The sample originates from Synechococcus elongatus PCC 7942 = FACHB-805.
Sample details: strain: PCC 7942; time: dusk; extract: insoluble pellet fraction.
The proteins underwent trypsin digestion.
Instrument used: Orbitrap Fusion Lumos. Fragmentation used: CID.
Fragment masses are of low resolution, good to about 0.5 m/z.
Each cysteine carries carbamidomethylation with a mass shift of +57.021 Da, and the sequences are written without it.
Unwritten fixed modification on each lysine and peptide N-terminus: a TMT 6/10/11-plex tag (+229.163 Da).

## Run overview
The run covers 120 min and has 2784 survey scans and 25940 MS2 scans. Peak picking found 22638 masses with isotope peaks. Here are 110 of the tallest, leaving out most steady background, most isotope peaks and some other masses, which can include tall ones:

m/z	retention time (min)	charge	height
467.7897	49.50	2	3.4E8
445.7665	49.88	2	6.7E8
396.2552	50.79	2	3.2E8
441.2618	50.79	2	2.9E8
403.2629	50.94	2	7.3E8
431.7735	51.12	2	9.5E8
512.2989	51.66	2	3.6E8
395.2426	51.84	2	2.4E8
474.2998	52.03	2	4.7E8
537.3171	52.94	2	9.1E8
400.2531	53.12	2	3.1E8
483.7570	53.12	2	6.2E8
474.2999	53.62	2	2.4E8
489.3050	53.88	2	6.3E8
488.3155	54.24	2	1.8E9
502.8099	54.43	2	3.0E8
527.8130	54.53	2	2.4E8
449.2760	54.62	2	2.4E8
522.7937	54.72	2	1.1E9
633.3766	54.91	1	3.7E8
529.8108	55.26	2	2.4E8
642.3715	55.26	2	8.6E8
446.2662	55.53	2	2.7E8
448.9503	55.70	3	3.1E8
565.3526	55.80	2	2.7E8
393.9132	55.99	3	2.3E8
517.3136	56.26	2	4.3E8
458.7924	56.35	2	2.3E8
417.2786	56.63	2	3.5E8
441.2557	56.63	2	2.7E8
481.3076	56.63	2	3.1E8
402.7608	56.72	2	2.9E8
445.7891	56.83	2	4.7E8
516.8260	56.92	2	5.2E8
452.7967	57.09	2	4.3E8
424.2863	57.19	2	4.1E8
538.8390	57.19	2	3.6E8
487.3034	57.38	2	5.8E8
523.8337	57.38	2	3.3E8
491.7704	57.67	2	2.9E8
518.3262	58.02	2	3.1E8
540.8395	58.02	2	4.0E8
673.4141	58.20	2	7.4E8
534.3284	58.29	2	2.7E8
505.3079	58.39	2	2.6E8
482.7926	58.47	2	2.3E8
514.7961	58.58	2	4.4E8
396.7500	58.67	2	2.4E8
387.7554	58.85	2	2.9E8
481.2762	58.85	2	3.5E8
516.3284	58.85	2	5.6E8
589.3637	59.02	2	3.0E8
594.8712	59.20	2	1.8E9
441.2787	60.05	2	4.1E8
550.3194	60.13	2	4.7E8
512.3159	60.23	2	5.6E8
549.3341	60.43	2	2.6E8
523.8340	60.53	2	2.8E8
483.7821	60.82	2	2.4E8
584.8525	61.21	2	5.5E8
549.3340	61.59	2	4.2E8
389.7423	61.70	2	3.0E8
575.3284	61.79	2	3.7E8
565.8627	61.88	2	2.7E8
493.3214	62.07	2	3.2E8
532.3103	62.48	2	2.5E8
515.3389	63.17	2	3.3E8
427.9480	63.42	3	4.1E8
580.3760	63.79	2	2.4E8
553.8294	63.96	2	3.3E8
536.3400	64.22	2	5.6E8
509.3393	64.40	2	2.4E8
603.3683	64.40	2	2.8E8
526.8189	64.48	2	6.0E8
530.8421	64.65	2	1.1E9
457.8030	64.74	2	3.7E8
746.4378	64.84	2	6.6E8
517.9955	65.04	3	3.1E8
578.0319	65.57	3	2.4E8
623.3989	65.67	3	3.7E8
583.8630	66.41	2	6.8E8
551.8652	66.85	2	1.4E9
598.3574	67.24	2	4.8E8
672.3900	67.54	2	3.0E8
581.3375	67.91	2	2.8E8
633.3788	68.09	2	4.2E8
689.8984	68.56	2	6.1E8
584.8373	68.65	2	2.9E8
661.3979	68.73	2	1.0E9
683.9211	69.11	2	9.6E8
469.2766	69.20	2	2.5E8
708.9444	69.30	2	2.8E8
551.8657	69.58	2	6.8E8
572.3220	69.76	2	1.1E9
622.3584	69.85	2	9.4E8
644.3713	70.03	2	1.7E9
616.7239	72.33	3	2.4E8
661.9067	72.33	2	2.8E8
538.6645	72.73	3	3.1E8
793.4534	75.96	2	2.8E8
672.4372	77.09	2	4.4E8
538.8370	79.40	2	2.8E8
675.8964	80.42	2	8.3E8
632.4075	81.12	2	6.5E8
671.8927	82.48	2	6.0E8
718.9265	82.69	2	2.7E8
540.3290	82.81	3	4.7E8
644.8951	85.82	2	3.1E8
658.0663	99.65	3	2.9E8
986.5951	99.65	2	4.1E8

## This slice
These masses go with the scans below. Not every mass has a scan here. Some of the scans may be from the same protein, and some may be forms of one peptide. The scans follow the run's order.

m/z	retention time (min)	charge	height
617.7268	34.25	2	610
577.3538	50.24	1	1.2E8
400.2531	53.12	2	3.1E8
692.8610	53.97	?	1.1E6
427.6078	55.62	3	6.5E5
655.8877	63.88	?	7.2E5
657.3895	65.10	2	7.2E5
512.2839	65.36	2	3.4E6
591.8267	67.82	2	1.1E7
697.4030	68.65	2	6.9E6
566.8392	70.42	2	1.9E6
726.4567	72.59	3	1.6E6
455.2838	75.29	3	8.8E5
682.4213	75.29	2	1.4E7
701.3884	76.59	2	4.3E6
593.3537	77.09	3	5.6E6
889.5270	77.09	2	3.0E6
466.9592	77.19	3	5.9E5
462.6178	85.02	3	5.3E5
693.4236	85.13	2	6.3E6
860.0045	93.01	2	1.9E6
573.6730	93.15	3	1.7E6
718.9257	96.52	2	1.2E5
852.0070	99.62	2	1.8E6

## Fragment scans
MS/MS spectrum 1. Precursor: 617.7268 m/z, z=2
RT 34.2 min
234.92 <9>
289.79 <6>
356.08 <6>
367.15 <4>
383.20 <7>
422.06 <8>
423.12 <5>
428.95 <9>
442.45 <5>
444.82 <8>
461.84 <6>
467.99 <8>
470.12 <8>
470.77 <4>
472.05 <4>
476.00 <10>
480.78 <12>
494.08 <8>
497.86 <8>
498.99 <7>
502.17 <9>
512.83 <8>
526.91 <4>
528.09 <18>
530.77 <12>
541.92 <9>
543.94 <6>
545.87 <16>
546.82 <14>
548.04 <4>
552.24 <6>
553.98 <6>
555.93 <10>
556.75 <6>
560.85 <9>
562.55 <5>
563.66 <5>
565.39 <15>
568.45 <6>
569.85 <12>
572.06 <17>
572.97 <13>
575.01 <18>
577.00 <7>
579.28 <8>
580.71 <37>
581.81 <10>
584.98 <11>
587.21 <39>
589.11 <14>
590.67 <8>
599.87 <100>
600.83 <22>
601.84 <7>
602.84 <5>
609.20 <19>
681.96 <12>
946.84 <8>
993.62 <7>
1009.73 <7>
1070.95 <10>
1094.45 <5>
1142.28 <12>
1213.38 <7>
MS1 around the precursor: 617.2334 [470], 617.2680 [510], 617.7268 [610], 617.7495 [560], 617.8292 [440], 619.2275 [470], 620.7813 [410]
Explained peaks: nothing assigned
Suggested sequence: no confident match

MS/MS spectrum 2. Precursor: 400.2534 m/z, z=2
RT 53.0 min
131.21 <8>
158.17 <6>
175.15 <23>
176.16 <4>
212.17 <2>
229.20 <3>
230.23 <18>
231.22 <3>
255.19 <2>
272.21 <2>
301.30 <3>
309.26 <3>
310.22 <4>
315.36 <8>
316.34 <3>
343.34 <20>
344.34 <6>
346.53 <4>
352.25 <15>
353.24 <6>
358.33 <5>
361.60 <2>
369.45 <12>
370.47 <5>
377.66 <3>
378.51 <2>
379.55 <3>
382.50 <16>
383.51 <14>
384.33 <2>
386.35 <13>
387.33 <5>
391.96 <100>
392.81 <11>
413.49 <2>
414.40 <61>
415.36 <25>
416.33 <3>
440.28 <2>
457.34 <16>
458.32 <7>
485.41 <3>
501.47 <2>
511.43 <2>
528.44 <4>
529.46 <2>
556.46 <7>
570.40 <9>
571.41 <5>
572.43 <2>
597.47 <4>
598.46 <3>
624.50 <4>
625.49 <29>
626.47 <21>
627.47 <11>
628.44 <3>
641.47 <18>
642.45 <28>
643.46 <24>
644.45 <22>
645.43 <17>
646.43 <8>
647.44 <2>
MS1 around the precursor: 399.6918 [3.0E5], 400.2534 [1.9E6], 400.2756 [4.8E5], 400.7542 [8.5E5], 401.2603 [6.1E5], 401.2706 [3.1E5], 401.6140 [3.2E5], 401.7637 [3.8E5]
Explained peaks: nothing assigned
Suggested sequence: unassigned

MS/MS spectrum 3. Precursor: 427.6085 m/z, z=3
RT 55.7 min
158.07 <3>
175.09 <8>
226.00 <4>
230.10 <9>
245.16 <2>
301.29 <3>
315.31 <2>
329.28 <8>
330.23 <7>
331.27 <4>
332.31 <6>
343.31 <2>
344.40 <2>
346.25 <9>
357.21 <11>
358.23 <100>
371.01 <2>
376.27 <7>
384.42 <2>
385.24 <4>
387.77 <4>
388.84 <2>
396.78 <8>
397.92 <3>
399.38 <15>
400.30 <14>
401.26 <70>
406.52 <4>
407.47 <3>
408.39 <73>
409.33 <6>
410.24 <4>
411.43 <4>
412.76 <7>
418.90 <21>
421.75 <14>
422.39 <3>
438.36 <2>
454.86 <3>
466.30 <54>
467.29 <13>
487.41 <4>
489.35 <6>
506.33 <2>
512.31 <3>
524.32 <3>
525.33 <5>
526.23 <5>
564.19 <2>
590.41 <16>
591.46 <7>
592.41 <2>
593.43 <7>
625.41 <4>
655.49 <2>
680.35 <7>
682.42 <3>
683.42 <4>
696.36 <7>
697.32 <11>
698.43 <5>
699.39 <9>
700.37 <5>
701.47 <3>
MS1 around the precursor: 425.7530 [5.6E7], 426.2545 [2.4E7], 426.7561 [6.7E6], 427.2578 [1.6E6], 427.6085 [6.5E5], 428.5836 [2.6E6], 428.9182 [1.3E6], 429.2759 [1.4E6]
Explained peaks: 376.27 [y1], 489.35 [y2], 590.41 [y3], 408.39 [y5(2+)], 329.28 [b1], 466.30 [b2], 346.25 [b4(2+)], 396.78 [b5(2+)], 358.23 [y1-18], 399.38 [y5-18(2+)], 301.29 [a1], 421.75 [precursor-18(3+)], 467.29 [b2 13C], 591.46 [y3 13C]
Suggested sequence: VHPQTIK
Reliability: very likely, 95%
Source protein: Methyltransferase type 11 domain-containing protein (Synpcc7942_1903, Q31LY6)

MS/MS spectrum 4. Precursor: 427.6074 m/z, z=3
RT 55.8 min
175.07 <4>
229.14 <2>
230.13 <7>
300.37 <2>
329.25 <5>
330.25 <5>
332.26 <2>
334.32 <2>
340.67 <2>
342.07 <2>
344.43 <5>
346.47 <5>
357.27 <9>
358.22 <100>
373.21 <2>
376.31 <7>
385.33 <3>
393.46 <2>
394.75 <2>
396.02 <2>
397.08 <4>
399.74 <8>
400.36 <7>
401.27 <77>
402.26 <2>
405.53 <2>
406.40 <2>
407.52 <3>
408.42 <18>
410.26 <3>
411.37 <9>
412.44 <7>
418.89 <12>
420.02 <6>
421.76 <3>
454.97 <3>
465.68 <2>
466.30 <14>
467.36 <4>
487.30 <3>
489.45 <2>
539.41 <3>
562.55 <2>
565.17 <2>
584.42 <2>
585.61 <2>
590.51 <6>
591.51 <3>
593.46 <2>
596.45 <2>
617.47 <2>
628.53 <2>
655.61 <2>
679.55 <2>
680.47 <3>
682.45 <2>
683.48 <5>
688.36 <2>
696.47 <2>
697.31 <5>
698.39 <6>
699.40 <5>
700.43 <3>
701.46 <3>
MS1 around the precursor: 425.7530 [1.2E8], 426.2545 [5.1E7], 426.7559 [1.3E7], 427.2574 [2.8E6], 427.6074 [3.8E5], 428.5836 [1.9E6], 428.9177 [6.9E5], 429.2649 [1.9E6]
The same precursor as scan 3 and at about the same time. The peaks in common include scan 3's b1, b2, y1, y3 and y5(2+).
Explained peaks: 376.31 [y1], 590.51 [y3], 408.42 [y5(2+)], 329.25 [b1], 466.30 [b2], 358.22 [y1-18], 467.36 [b2 13C]
Suggested sequence: VHPQTIK
Reliability: very likely, 90%
Source protein: Methyltransferase type 11 domain-containing protein (Synpcc7942_1903, Q31LY6)

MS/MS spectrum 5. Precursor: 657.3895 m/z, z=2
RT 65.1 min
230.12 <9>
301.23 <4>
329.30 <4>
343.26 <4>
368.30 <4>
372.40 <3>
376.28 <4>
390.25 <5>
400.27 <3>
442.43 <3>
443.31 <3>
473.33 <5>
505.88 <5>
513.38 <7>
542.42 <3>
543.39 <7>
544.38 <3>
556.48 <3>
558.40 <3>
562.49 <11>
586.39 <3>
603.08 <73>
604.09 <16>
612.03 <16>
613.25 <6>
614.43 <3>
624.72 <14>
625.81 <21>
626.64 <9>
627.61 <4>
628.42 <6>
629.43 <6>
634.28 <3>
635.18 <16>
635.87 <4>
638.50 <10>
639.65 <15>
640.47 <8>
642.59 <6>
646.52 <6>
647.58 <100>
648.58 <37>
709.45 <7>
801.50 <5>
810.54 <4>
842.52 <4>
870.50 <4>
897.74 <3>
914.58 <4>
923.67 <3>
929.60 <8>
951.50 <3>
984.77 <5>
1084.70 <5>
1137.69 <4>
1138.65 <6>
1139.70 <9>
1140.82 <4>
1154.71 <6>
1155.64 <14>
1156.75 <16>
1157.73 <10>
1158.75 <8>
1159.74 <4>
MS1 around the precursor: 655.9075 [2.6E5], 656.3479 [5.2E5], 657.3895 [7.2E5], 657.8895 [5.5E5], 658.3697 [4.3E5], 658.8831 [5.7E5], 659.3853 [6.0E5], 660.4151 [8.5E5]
Explained peaks: 801.50 [y7], 914.58 [y8], 400.27 [b2], 513.38 [b3], 842.52 [b6], 929.60 [b7], 1139.70 [b9], 368.30 [y3-17], 372.40 [a2], 1140.82 [b9 13C]
Suggested sequence: GLITNNSPLR
Reliability: very likely, 90%
Source protein: Probable cation efflux system protein (Synpcc7942_1869, Q31M20)

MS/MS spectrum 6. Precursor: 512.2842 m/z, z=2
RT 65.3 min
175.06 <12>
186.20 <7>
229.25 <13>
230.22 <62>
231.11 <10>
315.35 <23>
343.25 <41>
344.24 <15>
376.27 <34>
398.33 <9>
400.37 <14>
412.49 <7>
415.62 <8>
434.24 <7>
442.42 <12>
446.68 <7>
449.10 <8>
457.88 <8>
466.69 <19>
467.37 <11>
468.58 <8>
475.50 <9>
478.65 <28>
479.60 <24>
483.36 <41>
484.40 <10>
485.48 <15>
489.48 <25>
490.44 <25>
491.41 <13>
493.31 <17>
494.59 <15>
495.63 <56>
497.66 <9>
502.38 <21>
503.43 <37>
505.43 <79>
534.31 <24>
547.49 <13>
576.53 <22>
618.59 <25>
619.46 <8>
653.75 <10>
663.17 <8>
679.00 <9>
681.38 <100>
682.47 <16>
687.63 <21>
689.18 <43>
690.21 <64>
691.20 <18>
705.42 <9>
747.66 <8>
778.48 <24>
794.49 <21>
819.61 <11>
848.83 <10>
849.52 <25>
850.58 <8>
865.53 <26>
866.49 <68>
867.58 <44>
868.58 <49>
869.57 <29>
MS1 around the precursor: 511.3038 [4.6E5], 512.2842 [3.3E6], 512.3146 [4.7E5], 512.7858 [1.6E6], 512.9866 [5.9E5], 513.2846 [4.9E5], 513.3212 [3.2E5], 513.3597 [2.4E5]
Explained peaks: 175.06 [y1], 534.31 [y5], 681.38 [y6], 343.25 [b1], 547.49 [b3], 618.59 [b4], 778.48 [b5], 849.52 [b6], 315.35 [a1], 503.43 [precursor-18(2+)], 619.46 [b4 13C], 682.47 [y6 13C], 850.58 [b6 13C]
Suggested sequence: LFGACAR
Reliability: near certain, 99%
Source protein: 6-carboxy-5,6,7,8-tetrahydropterin synthase (SEF0045, Q8KPQ0)

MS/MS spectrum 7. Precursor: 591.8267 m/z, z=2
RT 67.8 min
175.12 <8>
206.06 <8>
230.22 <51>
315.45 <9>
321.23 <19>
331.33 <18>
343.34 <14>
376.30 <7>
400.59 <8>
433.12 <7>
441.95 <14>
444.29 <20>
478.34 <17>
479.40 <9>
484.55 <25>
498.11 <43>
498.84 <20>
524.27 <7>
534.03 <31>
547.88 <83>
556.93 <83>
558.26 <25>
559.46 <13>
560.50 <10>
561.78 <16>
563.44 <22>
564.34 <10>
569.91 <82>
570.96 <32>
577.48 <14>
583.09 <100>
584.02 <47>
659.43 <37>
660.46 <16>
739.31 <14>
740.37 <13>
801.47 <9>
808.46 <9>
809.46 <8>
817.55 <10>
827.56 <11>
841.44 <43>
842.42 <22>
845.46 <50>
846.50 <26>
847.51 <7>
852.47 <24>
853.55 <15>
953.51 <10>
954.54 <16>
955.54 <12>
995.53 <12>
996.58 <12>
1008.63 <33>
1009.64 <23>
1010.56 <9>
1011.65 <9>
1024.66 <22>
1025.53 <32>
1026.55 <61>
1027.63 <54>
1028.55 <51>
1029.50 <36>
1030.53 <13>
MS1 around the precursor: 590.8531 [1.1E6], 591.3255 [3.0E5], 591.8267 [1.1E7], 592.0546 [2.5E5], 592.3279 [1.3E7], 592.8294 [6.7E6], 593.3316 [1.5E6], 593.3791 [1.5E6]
Explained peaks: 175.12 [y1], 524.27 [y3], 739.31 [y5], 852.47 [y6], 331.33 [b1], 444.29 [b2], 558.26 [b3], 659.43 [b4], 845.46 [b5], 1008.63 [b6], 321.23 [y2-17], 827.56 [b5-18], 583.09 [precursor-18(2+)], 660.46 [b4 13C], 846.50 [b5 13C], 853.55 [y6 13C], 1009.64 [b6 13C]
Suggested sequence: TLNTWYR
Reliability: near certain, 99%
Source protein: Outer envelope membrane protein (Synpcc7942_0928, Q31PR1)

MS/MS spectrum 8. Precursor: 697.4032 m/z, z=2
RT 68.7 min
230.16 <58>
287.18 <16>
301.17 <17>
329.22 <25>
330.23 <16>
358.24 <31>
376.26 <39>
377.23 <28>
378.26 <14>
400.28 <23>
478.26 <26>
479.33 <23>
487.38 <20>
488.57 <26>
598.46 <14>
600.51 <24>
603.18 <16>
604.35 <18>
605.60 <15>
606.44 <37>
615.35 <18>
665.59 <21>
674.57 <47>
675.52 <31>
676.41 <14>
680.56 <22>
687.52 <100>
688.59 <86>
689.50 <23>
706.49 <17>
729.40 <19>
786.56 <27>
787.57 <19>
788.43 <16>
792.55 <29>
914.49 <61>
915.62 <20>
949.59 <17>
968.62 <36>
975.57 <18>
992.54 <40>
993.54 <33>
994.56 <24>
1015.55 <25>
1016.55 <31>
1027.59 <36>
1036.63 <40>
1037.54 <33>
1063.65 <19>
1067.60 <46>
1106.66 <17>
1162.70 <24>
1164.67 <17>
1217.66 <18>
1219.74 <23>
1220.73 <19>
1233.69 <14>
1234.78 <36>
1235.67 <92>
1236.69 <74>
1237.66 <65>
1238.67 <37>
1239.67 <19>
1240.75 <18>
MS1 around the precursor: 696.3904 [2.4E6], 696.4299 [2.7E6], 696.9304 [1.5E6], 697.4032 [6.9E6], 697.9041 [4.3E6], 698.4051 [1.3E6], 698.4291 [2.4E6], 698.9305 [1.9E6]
Explained peaks: 665.59 [y5], 949.59 [y8], 1036.63 [y9], 358.24 [b1], 615.35 [b4], 729.40 [b5], 1106.66 [b8], 1219.74 [b9], 598.46 [b4-17], 975.57 [b7-18], 1037.54 [y9 13C], 1220.73 [b9 13C]
Suggested sequence: QSGLNYTILR
Reliability: very likely, 90%
Source protein: Chaperon-like protein for quinone binding in photosystem II (Synpcc7942_2425, Q31KG4)

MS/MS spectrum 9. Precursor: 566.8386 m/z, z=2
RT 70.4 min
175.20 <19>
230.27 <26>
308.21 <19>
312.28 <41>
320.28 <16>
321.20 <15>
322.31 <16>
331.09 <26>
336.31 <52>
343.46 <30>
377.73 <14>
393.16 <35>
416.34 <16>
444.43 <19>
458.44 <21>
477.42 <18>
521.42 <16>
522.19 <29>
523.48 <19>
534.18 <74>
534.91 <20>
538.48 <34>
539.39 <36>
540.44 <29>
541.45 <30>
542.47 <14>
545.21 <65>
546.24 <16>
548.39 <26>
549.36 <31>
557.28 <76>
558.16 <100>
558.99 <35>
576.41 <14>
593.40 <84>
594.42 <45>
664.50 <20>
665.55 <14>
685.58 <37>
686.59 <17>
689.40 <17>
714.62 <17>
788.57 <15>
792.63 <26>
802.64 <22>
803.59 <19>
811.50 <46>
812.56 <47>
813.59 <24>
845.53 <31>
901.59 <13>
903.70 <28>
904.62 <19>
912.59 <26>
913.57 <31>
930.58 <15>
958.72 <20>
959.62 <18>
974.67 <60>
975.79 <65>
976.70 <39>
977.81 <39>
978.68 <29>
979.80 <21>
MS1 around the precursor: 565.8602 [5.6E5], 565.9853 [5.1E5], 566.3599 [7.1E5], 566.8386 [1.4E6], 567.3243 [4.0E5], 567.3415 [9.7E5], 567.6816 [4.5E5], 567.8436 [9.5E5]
Explained peaks: 175.20 [y1], 576.41 [y4], 689.40 [y5], 802.64 [y6], 331.09 [b1], 444.43 [b2], 557.28 [b3], 685.58 [b4], 845.53 [b5], 958.72 [b6], 539.39 [b3-18], 416.34 [a2], 558.16 [precursor-18(2+)], 686.59 [b4 13C]
Suggested sequence: TLLQCLR
Reliability: near certain, 99%
Source protein: Methyltransferase type 11 domain-containing protein (Synpcc7942_1903, Q31LY6)

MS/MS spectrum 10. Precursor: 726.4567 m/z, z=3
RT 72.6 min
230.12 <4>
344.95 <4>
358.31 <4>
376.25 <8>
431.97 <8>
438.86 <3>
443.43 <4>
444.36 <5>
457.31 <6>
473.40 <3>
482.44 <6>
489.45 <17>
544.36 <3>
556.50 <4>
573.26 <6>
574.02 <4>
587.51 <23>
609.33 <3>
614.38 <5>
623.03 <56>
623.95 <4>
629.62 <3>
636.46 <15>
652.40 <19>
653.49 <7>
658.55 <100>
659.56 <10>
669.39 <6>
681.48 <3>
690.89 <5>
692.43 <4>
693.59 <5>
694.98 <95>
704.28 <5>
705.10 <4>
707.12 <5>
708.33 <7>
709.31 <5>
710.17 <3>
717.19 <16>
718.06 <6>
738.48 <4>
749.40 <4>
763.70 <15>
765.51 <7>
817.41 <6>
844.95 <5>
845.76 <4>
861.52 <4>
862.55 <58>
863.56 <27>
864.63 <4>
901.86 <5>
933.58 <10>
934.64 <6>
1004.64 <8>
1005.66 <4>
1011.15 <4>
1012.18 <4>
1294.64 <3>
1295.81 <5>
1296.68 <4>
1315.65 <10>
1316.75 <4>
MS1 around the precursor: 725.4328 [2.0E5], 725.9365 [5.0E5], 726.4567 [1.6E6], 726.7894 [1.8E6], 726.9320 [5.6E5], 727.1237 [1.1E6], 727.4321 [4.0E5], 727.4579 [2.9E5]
Explained peaks: 376.25 [y1], 489.45 [y2], 652.40 [y3], 765.51 [y4], 862.55 [y5], 431.97 [y5(2+)], 933.58 [y6], 1004.64 [y7], 438.86 [b4(2+)], 482.44 [b5(2+)], 623.03 [b8(2+)], 1315.65 [b9], 658.55 [b9(2+)], 707.12 [b10(2+)], 763.70 [b11(2+)], 844.95 [b12(2+)], 358.31 [y1-18], 587.51 [b1 or b7(2+)], 653.49 [y3 13C], 863.56 [y5 13C], 934.64 [y6 13C], 1005.66 [y7 13C], 1316.75 [b9 13C]
Suggested sequence: KTSTSPIAAPLYLK
Reliability: near certain, 99%
Source protein: Probable septum site-determining protein MinC (minC, Q31LN8)

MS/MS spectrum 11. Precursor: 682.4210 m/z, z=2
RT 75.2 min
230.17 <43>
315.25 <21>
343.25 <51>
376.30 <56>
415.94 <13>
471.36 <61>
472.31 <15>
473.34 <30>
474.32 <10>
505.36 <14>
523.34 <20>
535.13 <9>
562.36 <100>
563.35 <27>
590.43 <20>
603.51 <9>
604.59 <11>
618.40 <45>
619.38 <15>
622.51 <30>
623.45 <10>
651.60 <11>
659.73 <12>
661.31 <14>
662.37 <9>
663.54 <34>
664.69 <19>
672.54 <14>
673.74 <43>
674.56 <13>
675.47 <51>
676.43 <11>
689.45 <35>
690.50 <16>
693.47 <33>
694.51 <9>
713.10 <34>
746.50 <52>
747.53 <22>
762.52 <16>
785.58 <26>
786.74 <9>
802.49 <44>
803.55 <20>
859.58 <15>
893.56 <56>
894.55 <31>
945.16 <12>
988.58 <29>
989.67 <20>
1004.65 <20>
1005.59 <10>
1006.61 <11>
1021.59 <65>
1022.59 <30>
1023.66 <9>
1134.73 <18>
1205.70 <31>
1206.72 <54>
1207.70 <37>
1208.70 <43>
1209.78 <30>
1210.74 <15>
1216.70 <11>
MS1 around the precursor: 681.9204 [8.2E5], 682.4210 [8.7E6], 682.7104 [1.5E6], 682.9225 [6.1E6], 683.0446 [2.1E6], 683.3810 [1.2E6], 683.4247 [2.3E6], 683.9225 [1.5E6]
Explained peaks: 376.30 [y1], 505.36 [y2], 562.36 [y3], 675.47 [y4], 746.50 [y5], 893.56 [y6], 1021.59 [y7], 343.25 [b1], 471.36 [b2], 618.40 [b3], 689.45 [b4], 802.49 [b5], 859.58 [b6], 988.58 [b7], 785.58 [b5-17], 315.25 [a1], 590.43 [a3], 673.74 [precursor-18(2+)], 472.31 [b2 13C], 563.35 [y3 13C], 619.38 [b3 13C], 676.43 [y4 13C], 690.50 [b4 13C], 747.53 [y5 13C], 786.74 [b5-17 13C], 803.55 [b5 13C], 894.55 [y6 13C], 989.67 [b7 13C], 1022.59 [y7 13C]
Suggested sequence: IQFAIGEK
Reliability: near certain, 99%
Source protein: Outer envelope membrane protein (Synpcc7942_0928, Q31PR1)

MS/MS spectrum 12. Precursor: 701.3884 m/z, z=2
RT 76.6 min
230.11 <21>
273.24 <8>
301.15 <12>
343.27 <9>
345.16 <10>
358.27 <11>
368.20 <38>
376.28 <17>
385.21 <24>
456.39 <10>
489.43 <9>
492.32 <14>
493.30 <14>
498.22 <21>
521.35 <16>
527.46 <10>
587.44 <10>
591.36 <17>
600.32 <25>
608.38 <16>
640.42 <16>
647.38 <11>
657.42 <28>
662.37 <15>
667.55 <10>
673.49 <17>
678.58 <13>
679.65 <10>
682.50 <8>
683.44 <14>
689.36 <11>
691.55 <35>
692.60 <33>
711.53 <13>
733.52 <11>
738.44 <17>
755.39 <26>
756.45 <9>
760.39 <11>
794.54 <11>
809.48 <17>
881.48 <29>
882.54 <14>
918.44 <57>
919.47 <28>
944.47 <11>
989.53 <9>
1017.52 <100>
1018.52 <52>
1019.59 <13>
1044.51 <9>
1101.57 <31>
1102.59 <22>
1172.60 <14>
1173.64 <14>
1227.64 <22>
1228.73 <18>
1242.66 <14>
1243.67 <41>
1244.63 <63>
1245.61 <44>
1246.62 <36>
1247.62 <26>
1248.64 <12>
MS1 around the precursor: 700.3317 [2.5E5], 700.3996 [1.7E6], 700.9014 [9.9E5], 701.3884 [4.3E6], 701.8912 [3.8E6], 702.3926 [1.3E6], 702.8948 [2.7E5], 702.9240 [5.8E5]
Explained peaks: 385.21 [y3], 647.38 [y5], 794.54 [y6], 881.48 [y7], 1044.51 [y8], 1101.57 [y9], 301.15 [b1], 358.27 [b2], 521.35 [b3], 608.38 [b4], 755.39 [b5], 918.44 [b6], 1017.52 [b7], 1227.64 [b9], 368.20 [y3-17], 273.24 [a1], 493.30 [a3], 989.53 [a7], 756.45 [b5 13C], 882.54 [y7 13C], 919.47 [b6 13C], 1018.52 [b7 13C], 1102.59 [y9 13C], 1228.73 [b9 13C]
Suggested sequence: AGYSFYVPIR
Reliability: near certain, 99%
Source protein: Outer envelope membrane protein (Synpcc7942_0928, Q31PR1)

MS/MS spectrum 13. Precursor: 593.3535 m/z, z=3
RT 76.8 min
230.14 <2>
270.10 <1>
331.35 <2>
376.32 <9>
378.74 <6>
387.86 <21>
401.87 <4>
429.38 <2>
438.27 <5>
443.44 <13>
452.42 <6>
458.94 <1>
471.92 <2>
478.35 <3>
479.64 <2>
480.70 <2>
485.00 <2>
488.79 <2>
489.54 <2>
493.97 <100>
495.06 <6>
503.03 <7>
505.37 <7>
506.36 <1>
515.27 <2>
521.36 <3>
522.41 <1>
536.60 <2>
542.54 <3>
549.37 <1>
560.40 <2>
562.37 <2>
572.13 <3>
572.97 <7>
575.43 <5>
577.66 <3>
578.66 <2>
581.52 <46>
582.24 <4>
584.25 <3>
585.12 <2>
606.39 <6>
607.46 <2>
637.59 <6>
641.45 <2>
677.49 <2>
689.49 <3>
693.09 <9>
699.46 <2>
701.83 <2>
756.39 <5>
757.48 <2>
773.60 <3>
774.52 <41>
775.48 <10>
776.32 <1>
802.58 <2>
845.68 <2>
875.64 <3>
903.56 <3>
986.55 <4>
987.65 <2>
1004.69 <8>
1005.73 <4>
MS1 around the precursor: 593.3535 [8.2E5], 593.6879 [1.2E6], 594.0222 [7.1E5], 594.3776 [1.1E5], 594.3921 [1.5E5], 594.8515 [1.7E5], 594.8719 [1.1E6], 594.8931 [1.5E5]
Explained peaks: 376.32 [y1], 505.37 [y2], 606.39 [y3], 774.52 [y5], 387.86 [y5(2+)], 875.64 [y6], 438.27 [y6(2+)], 488.79 [y7(2+)], 689.49 [b5], 802.58 [b6], 401.87 [b6(2+)], 903.56 [b7], 452.42 [b7(2+)], 1004.69 [b8], 503.03 [b8(2+)], 637.59 [b11(2+)], 443.44 [b7-18(2+)], 493.97 [b8-18(2+)], 693.09 [b12-18(2+) or y12-17(2+)], 506.36 [y2 13C], 607.46 [y3 13C], 775.48 [y5 13C], 1005.73 [b8 13C]
Suggested sequence: FAVAALTTPATEK
Reliability: near certain, 99%
Source protein: Chaperon-like protein for quinone binding in photosystem II (Synpcc7942_2425, Q31KG4)

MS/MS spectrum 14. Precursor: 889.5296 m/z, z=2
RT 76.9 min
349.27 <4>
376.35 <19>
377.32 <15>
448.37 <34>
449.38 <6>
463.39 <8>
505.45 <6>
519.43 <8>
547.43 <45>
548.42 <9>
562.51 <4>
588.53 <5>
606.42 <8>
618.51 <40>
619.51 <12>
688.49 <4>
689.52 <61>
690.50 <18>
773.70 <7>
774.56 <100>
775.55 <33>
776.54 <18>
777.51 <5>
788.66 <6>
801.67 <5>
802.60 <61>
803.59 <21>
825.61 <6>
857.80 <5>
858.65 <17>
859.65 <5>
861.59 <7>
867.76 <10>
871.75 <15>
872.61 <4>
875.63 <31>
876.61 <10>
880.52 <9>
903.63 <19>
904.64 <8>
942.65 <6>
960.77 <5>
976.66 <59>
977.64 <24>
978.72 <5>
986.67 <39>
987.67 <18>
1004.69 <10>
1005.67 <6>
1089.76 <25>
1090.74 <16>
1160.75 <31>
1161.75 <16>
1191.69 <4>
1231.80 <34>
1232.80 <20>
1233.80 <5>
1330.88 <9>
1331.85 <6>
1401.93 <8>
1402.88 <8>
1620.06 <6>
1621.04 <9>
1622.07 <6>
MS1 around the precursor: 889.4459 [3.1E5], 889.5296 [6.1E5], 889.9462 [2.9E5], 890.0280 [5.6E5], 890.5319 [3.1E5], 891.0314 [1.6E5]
The same neutral mass as scan 13, at another charge and at about the same time. Recurring here: that scan's b6, b7, b8, y1, y2, y3, y5 and y6.
Explained peaks: 376.35 [y1], 505.45 [y2], 606.42 [y3], 774.56 [y5], 875.63 [y6], 976.66 [y7], 1089.76 [y8], 1160.75 [y9], 1231.80 [y10], 1330.88 [y11], 1401.93 [y12], 377.32 [b1], 448.37 [b2], 547.43 [b3], 618.51 [b4], 689.52 [b5], 802.60 [b6], 903.63 [b7], 1004.69 [b8], 1402.88 [b12], 588.53 [y3-18], 858.65 [y6-17], 986.67 [b8-18], 349.27 [a1], 519.43 [a3], 880.52 [precursor-18(2+)], 449.38 [b2 13C], 548.42 [b3 13C], 619.51 [b4 13C], 690.50 [b5 13C], 775.55 [y5 13C], 803.59 [b6 13C], 859.65 [y6-17 13C], 876.61 [y6 13C], 904.64 [b7 13C], 977.64 [y7 13C], 987.67 [b8-18 13C], 1005.67 [b8 13C], 1090.74 [y8 13C], 1161.75 [y9 13C], 1232.80 [y10 13C], 1331.85 [y11 13C]
Suggested sequence: FAVAALTTPATEK
Reliability: near certain, 99%
Source protein: Chaperon-like protein for quinone binding in photosystem II (Synpcc7942_2425, Q31KG4)

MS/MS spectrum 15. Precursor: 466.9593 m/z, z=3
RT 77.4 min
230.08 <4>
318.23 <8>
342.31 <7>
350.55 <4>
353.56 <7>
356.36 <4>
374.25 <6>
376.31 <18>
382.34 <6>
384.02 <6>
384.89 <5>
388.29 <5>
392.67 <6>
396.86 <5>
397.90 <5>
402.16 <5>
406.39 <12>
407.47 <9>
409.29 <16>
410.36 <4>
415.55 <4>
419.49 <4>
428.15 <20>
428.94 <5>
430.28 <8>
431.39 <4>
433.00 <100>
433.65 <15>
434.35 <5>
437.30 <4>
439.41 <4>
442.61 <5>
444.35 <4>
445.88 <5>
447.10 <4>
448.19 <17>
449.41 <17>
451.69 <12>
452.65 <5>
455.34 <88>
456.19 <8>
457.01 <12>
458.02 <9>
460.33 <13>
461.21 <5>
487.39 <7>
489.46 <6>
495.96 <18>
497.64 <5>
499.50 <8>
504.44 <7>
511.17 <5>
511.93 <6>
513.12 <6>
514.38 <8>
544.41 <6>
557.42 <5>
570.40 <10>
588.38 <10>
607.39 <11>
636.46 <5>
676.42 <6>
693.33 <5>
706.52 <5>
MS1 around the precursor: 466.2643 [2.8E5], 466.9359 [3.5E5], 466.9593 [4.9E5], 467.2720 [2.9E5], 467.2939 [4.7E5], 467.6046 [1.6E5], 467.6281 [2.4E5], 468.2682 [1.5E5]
Explained peaks: 374.25 [y3], 487.39 [y4], 588.38 [y5], 570.40 [b3], 457.01 [b6(2+)], 406.39 [b5(2+) or y7-18(2+)]
Suggested sequence: ILNLQTLQAR
Reliability: very likely, 90%
Source protein: Outer envelope membrane protein (Synpcc7942_0928, Q31PR1)

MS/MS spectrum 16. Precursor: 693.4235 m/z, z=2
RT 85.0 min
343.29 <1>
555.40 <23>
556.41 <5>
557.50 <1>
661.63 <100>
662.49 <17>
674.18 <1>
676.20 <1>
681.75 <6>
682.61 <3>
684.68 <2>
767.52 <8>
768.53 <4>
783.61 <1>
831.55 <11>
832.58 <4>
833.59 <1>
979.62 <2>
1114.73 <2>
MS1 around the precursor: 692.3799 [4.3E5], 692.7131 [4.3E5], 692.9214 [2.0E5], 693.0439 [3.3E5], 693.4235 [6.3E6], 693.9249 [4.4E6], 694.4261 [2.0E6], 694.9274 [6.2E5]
Explained peaks: 555.40 [y5], 343.29 [b1], 831.55 [b5], 1114.73 [b8], 556.41 [y5 13C], 832.58 [b5 13C]
Suggested sequence: LM(+15.99)LIDIAVPR
Reliability: very likely, 90%
Source protein: Glutamyl-tRNA reductase (hemA, Q31QY3)

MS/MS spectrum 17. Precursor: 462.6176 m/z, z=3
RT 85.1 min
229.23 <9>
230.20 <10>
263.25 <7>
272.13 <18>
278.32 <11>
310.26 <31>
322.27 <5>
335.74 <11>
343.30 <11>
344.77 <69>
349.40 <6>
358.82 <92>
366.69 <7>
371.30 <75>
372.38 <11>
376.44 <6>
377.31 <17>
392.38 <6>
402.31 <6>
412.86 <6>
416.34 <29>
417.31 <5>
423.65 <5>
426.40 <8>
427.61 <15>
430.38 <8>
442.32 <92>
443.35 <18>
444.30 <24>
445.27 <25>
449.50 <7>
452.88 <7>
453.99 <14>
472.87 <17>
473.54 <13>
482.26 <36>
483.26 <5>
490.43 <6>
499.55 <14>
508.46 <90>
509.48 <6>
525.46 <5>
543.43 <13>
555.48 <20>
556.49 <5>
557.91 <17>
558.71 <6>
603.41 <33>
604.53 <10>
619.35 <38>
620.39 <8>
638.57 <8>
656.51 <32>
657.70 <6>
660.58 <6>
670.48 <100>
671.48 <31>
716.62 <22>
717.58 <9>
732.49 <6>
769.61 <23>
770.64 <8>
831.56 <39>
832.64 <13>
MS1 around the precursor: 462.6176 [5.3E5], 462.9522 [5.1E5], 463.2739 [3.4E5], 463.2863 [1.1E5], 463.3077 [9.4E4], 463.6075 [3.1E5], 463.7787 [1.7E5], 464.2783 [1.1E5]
Same neutral mass as scan 16, in a different charge state and at about the same time. The peaks in common include scan 16's b1, b5 and y5.
Explained peaks: 272.13 [y2], 371.30 [y3], 442.32 [y4], 555.48 [y5], 278.32 [y5(2+)], 670.48 [y6], 335.74 [y6(2+)], 392.38 [y7(2+)], 343.30 [b1], 490.43 [b2], 603.41 [b3], 716.62 [b4], 831.56 [b5], 416.34 [b5(2+)], 472.87 [b6(2+)], 508.46 [b7(2+)], 557.91 [b8(2+)], 499.55 [b7-18(2+)], 372.38 [y3 13C], 443.35 [y4 13C], 556.49 [y5 13C], 604.53 [b3 13C], 671.48 [y6 13C], 717.58 [b4 13C], 832.64 [b5 13C]
Suggested sequence: LM(+15.99)LIDIAVPR
Reliability: near certain, 99%
Source protein: Glutamyl-tRNA reductase (hemA, Q31QY3)

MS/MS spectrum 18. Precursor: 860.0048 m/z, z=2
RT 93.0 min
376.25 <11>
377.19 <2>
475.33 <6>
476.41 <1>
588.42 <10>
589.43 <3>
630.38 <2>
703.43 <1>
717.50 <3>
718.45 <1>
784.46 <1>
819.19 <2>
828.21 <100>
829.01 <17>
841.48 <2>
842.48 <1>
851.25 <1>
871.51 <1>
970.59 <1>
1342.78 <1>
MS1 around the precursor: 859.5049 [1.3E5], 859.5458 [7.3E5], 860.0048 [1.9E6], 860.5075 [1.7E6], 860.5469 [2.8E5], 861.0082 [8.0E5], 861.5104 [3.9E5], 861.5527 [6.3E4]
Explained peaks: nothing assigned
Suggested sequence: M(+15.99)GTTLVAILLQGTR
Reliability: toss-up, 60%
Source protein: Protein serine/threonine phosphatase (Synpcc7942_1515, Q31N24), if the peptide is right

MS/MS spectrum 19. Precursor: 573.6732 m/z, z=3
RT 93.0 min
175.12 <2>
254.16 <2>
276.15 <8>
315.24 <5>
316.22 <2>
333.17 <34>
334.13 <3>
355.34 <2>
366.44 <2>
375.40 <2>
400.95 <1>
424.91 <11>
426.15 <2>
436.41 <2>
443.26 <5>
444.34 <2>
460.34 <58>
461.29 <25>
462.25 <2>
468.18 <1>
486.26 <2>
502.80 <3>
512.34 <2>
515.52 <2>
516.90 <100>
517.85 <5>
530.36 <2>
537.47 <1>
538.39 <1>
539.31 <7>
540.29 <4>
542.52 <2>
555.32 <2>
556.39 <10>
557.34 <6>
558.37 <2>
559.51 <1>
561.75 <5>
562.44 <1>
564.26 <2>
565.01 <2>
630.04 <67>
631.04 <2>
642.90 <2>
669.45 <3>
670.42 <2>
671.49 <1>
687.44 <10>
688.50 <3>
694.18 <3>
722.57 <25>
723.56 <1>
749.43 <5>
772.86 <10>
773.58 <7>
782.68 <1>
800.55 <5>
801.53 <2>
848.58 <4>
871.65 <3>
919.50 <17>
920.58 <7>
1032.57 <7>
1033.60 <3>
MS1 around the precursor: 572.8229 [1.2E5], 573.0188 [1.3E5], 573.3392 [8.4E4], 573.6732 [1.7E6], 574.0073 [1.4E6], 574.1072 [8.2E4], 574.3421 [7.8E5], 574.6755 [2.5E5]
Explained peaks: 276.15 [y2], 333.17 [y3], 461.29 [y4], 687.44 [y6], 800.55 [y7], 871.65 [y8], 542.52 [y10(2+)], 749.43 [b5], 848.58 [b6], 424.91 [b6(2+)], 919.50 [b7], 460.34 [b7(2+)], 1032.57 [b8], 516.90 [b8(2+)], 630.04 [b10(2+)], 722.57 [b12(2+)], 772.86 [b13(2+)], 315.24 [y3-18], 443.26 [y4-18], 556.39 [y5-18], 669.45 [y6-18], 444.34 [y4-18 13C], 462.25 [y4 13C], 688.50 [y6 13C], 801.53 [y7 13C], 920.58 [b7 13C], 1033.60 [b8 13C]
Suggested sequence: M(+15.99)GTTLVAILLQGTR
Reliability: near certain, 99%
Source protein: Protein serine/threonine phosphatase (Synpcc7942_1515, Q31N24)

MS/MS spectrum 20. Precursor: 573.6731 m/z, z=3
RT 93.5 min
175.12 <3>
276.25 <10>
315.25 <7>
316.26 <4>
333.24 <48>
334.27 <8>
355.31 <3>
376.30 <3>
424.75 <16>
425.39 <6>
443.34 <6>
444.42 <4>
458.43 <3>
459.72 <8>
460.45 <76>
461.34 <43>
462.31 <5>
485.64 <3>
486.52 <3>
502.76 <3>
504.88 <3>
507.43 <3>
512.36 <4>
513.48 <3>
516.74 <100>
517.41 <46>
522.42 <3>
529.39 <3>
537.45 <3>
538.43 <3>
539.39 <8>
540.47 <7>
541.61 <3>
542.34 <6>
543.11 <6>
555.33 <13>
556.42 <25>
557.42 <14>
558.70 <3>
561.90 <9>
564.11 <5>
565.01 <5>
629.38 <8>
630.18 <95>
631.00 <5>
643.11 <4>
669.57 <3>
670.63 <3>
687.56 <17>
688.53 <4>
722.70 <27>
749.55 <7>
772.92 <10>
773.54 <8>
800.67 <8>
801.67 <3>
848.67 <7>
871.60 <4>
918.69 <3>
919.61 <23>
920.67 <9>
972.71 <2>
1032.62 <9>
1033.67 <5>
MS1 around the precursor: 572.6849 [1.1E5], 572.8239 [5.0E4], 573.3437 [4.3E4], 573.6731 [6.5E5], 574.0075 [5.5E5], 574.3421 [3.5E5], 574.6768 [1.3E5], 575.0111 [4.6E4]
The same precursor as scan 19 and at about the same time. The peaks in common include scan 19's b13(2+), y2, y3, y4, y6, y7, y8 and y10(2+).
Explained peaks: 175.12 [y1], 276.25 [y2], 333.24 [y3], 461.34 [y4], 687.56 [y6], 800.67 [y7], 871.60 [y8], 542.34 [y10(2+)], 749.55 [b5], 848.67 [b6], 424.75 [b6(2+)], 919.61 [b7], 460.45 [b7(2+)], 1032.62 [b8], 516.74 [b8(2+)], 630.18 [b10(2+)], 722.70 [b12(2+)], 772.92 [b13(2+)], 315.25 [y3-18], 443.34 [y4-18], 556.42 [y5-18], 669.57 [y6-18], 507.43 [a3], 462.31 [y4 13C], 688.53 [y6 13C], 801.67 [y7 13C], 920.67 [b7 13C], 1033.67 [b8 13C]
Suggested sequence: M(+15.99)GTTLVAILLQGTR
Reliability: near certain, 99%
Source protein: Protein serine/threonine phosphatase (Synpcc7942_1515, Q31N24)

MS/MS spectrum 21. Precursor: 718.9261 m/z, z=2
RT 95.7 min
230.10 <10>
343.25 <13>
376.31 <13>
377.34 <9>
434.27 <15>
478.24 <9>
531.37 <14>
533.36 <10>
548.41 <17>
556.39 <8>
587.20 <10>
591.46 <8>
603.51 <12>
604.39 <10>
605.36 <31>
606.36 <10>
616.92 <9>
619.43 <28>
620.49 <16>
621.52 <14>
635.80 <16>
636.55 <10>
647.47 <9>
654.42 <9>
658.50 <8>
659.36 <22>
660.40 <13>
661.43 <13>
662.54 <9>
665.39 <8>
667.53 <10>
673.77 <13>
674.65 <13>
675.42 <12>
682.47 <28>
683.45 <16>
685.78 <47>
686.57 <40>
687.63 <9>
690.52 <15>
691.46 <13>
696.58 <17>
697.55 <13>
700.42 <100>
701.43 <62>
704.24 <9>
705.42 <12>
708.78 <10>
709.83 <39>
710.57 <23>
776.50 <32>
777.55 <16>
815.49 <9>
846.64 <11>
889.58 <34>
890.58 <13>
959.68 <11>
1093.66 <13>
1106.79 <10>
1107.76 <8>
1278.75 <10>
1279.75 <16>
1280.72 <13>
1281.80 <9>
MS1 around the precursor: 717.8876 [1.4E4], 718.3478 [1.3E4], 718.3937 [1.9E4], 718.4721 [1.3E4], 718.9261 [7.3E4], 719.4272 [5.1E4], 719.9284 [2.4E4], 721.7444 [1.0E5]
Explained peaks: 548.41 [y4], 661.43 [y5], 846.64 [y7], 959.68 [y8], 1106.79 [y9], 478.24 [b2], 591.46 [b3], 705.42 [b4], 776.50 [b5], 889.58 [b6], 434.27 [y3-17], 531.37 [y4-17], 709.83 [precursor-18(2+)], 777.55 [b5 13C], 890.58 [b6 13C], 1107.76 [y9 13C]
Suggested sequence: TFINALPIYR
Reliability: near certain, 99%
Source protein: Photosystem I reaction center subunit XI (psaL, P95822)

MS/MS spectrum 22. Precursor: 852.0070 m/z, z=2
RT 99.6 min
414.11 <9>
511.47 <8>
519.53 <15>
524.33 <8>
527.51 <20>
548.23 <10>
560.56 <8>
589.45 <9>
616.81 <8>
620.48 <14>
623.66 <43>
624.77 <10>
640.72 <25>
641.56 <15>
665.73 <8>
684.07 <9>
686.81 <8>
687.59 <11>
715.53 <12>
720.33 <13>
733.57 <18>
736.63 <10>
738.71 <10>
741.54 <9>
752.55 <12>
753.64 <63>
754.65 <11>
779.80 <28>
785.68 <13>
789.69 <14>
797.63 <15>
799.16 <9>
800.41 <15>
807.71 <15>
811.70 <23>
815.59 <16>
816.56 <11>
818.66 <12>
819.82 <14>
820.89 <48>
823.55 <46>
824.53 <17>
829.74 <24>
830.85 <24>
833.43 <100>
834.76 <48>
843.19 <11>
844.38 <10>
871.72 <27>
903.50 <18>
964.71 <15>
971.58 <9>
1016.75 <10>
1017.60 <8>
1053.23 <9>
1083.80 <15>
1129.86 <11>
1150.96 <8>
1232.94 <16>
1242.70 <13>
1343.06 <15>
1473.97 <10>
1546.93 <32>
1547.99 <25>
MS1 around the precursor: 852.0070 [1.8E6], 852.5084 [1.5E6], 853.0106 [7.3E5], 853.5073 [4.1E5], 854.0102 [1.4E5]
Against scan 20, this peptide measures about 16.00 Da lighter. Recurring here: that scan's y6 and y8. Moved by the same mass: scan 20's b5 to 733.57, b7 to 903.50, b8 to 1016.75.
Explained peaks: 687.59 [y6], 871.72 [y8], 1083.80 [y10], 1343.06 [y13], 519.53 [b3], 620.48 [b4], 733.57 [b5], 903.50 [b7], 1016.75 [b8], 1129.86 [b9], 1242.70 [b10], 715.53 [b5-18], 843.19 [precursor-18(2+)], 1017.60 [b8 13C]
Suggested sequence: MGTTLVAILLQGTR
Reliability: very likely, 90%
Source protein: Protein serine/threonine phosphatase (Synpcc7942_1515, Q31N24)

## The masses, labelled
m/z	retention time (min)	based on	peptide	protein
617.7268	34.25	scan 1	unknown	-
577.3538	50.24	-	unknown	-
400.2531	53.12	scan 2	unknown	-
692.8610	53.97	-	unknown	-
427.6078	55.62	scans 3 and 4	VHPQTIK	Methyltransferase type 11 domain-containing protein (Q31LY6)
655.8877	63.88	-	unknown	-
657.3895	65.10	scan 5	GLITNNSPLR	Probable cation efflux system protein (Q31M20)
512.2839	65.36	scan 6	LFGACAR	6-carboxy-5,6,7,8-tetrahydropterin synthase (Q8KPQ0)
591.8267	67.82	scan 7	TLNTWYR	Outer envelope membrane protein (Q31PR1)
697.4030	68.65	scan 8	QSGLNYTILR	Chaperon-like protein for quinone binding in photosystem II (Q31KG4)
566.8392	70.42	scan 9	TLLQCLR	Methyltransferase type 11 domain-containing protein (Q31LY6)
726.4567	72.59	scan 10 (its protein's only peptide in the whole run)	KTSTSPIAAPLYLK	minC (rests on one peptide)
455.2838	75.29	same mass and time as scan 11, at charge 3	IQFAIGEK	Outer envelope membrane protein (Q31PR1)
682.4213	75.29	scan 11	IQFAIGEK	Outer envelope membrane protein (Q31PR1)
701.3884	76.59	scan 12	AGYSFYVPIR	Outer envelope membrane protein (Q31PR1)
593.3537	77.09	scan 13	FAVAALTTPATEK	Chaperon-like protein for quinone binding in photosystem II (Q31KG4)
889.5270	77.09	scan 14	FAVAALTTPATEK	Chaperon-like protein for quinone binding in photosystem II (Q31KG4)
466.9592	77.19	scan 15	ILNLQTLQAR	Outer envelope membrane protein (Q31PR1)
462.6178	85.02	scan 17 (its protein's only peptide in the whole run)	LM(+15.99)LIDIAVPR	hemA (rests on one peptide)
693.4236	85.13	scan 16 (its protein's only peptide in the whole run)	LM(+15.99)LIDIAVPR	hemA (rests on one peptide)
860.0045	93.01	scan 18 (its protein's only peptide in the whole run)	M(+15.99)GTTLVAILLQGTR (uncertain)	Protein serine/threonine phosphatase (Q31N24), if the peptide is right (rests on one peptide)
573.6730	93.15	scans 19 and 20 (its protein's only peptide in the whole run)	M(+15.99)GTTLVAILLQGTR	Protein serine/threonine phosphatase (Q31N24) (rests on one peptide)
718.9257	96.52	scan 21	TFINALPIYR	psaL
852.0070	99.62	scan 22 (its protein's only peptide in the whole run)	MGTTLVAILLQGTR	Protein serine/threonine phosphatase (Q31N24) (rests on one peptide)

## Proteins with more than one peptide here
- Scans 3, 4 and 9: 2 peptides of Methyltransferase type 11 domain-containing protein (Synpcc7942_1903, Q31LY6). These scans cover residues 314-327 of its 376 residues.
- Scans 7, 11, 12 and 15: 4 peptides of Outer envelope membrane protein (Synpcc7942_0928, Q31PR1). These scans cover residues 223-232, 235-241, 563-572 and 713-720 of its 721 residues.
- Scans 8, 13 and 14: 2 peptides of Chaperon-like protein for quinone binding in photosystem II (Synpcc7942_2425, Q31KG4). These scans cover residues 134-143 and 185-197 of its 320 residues.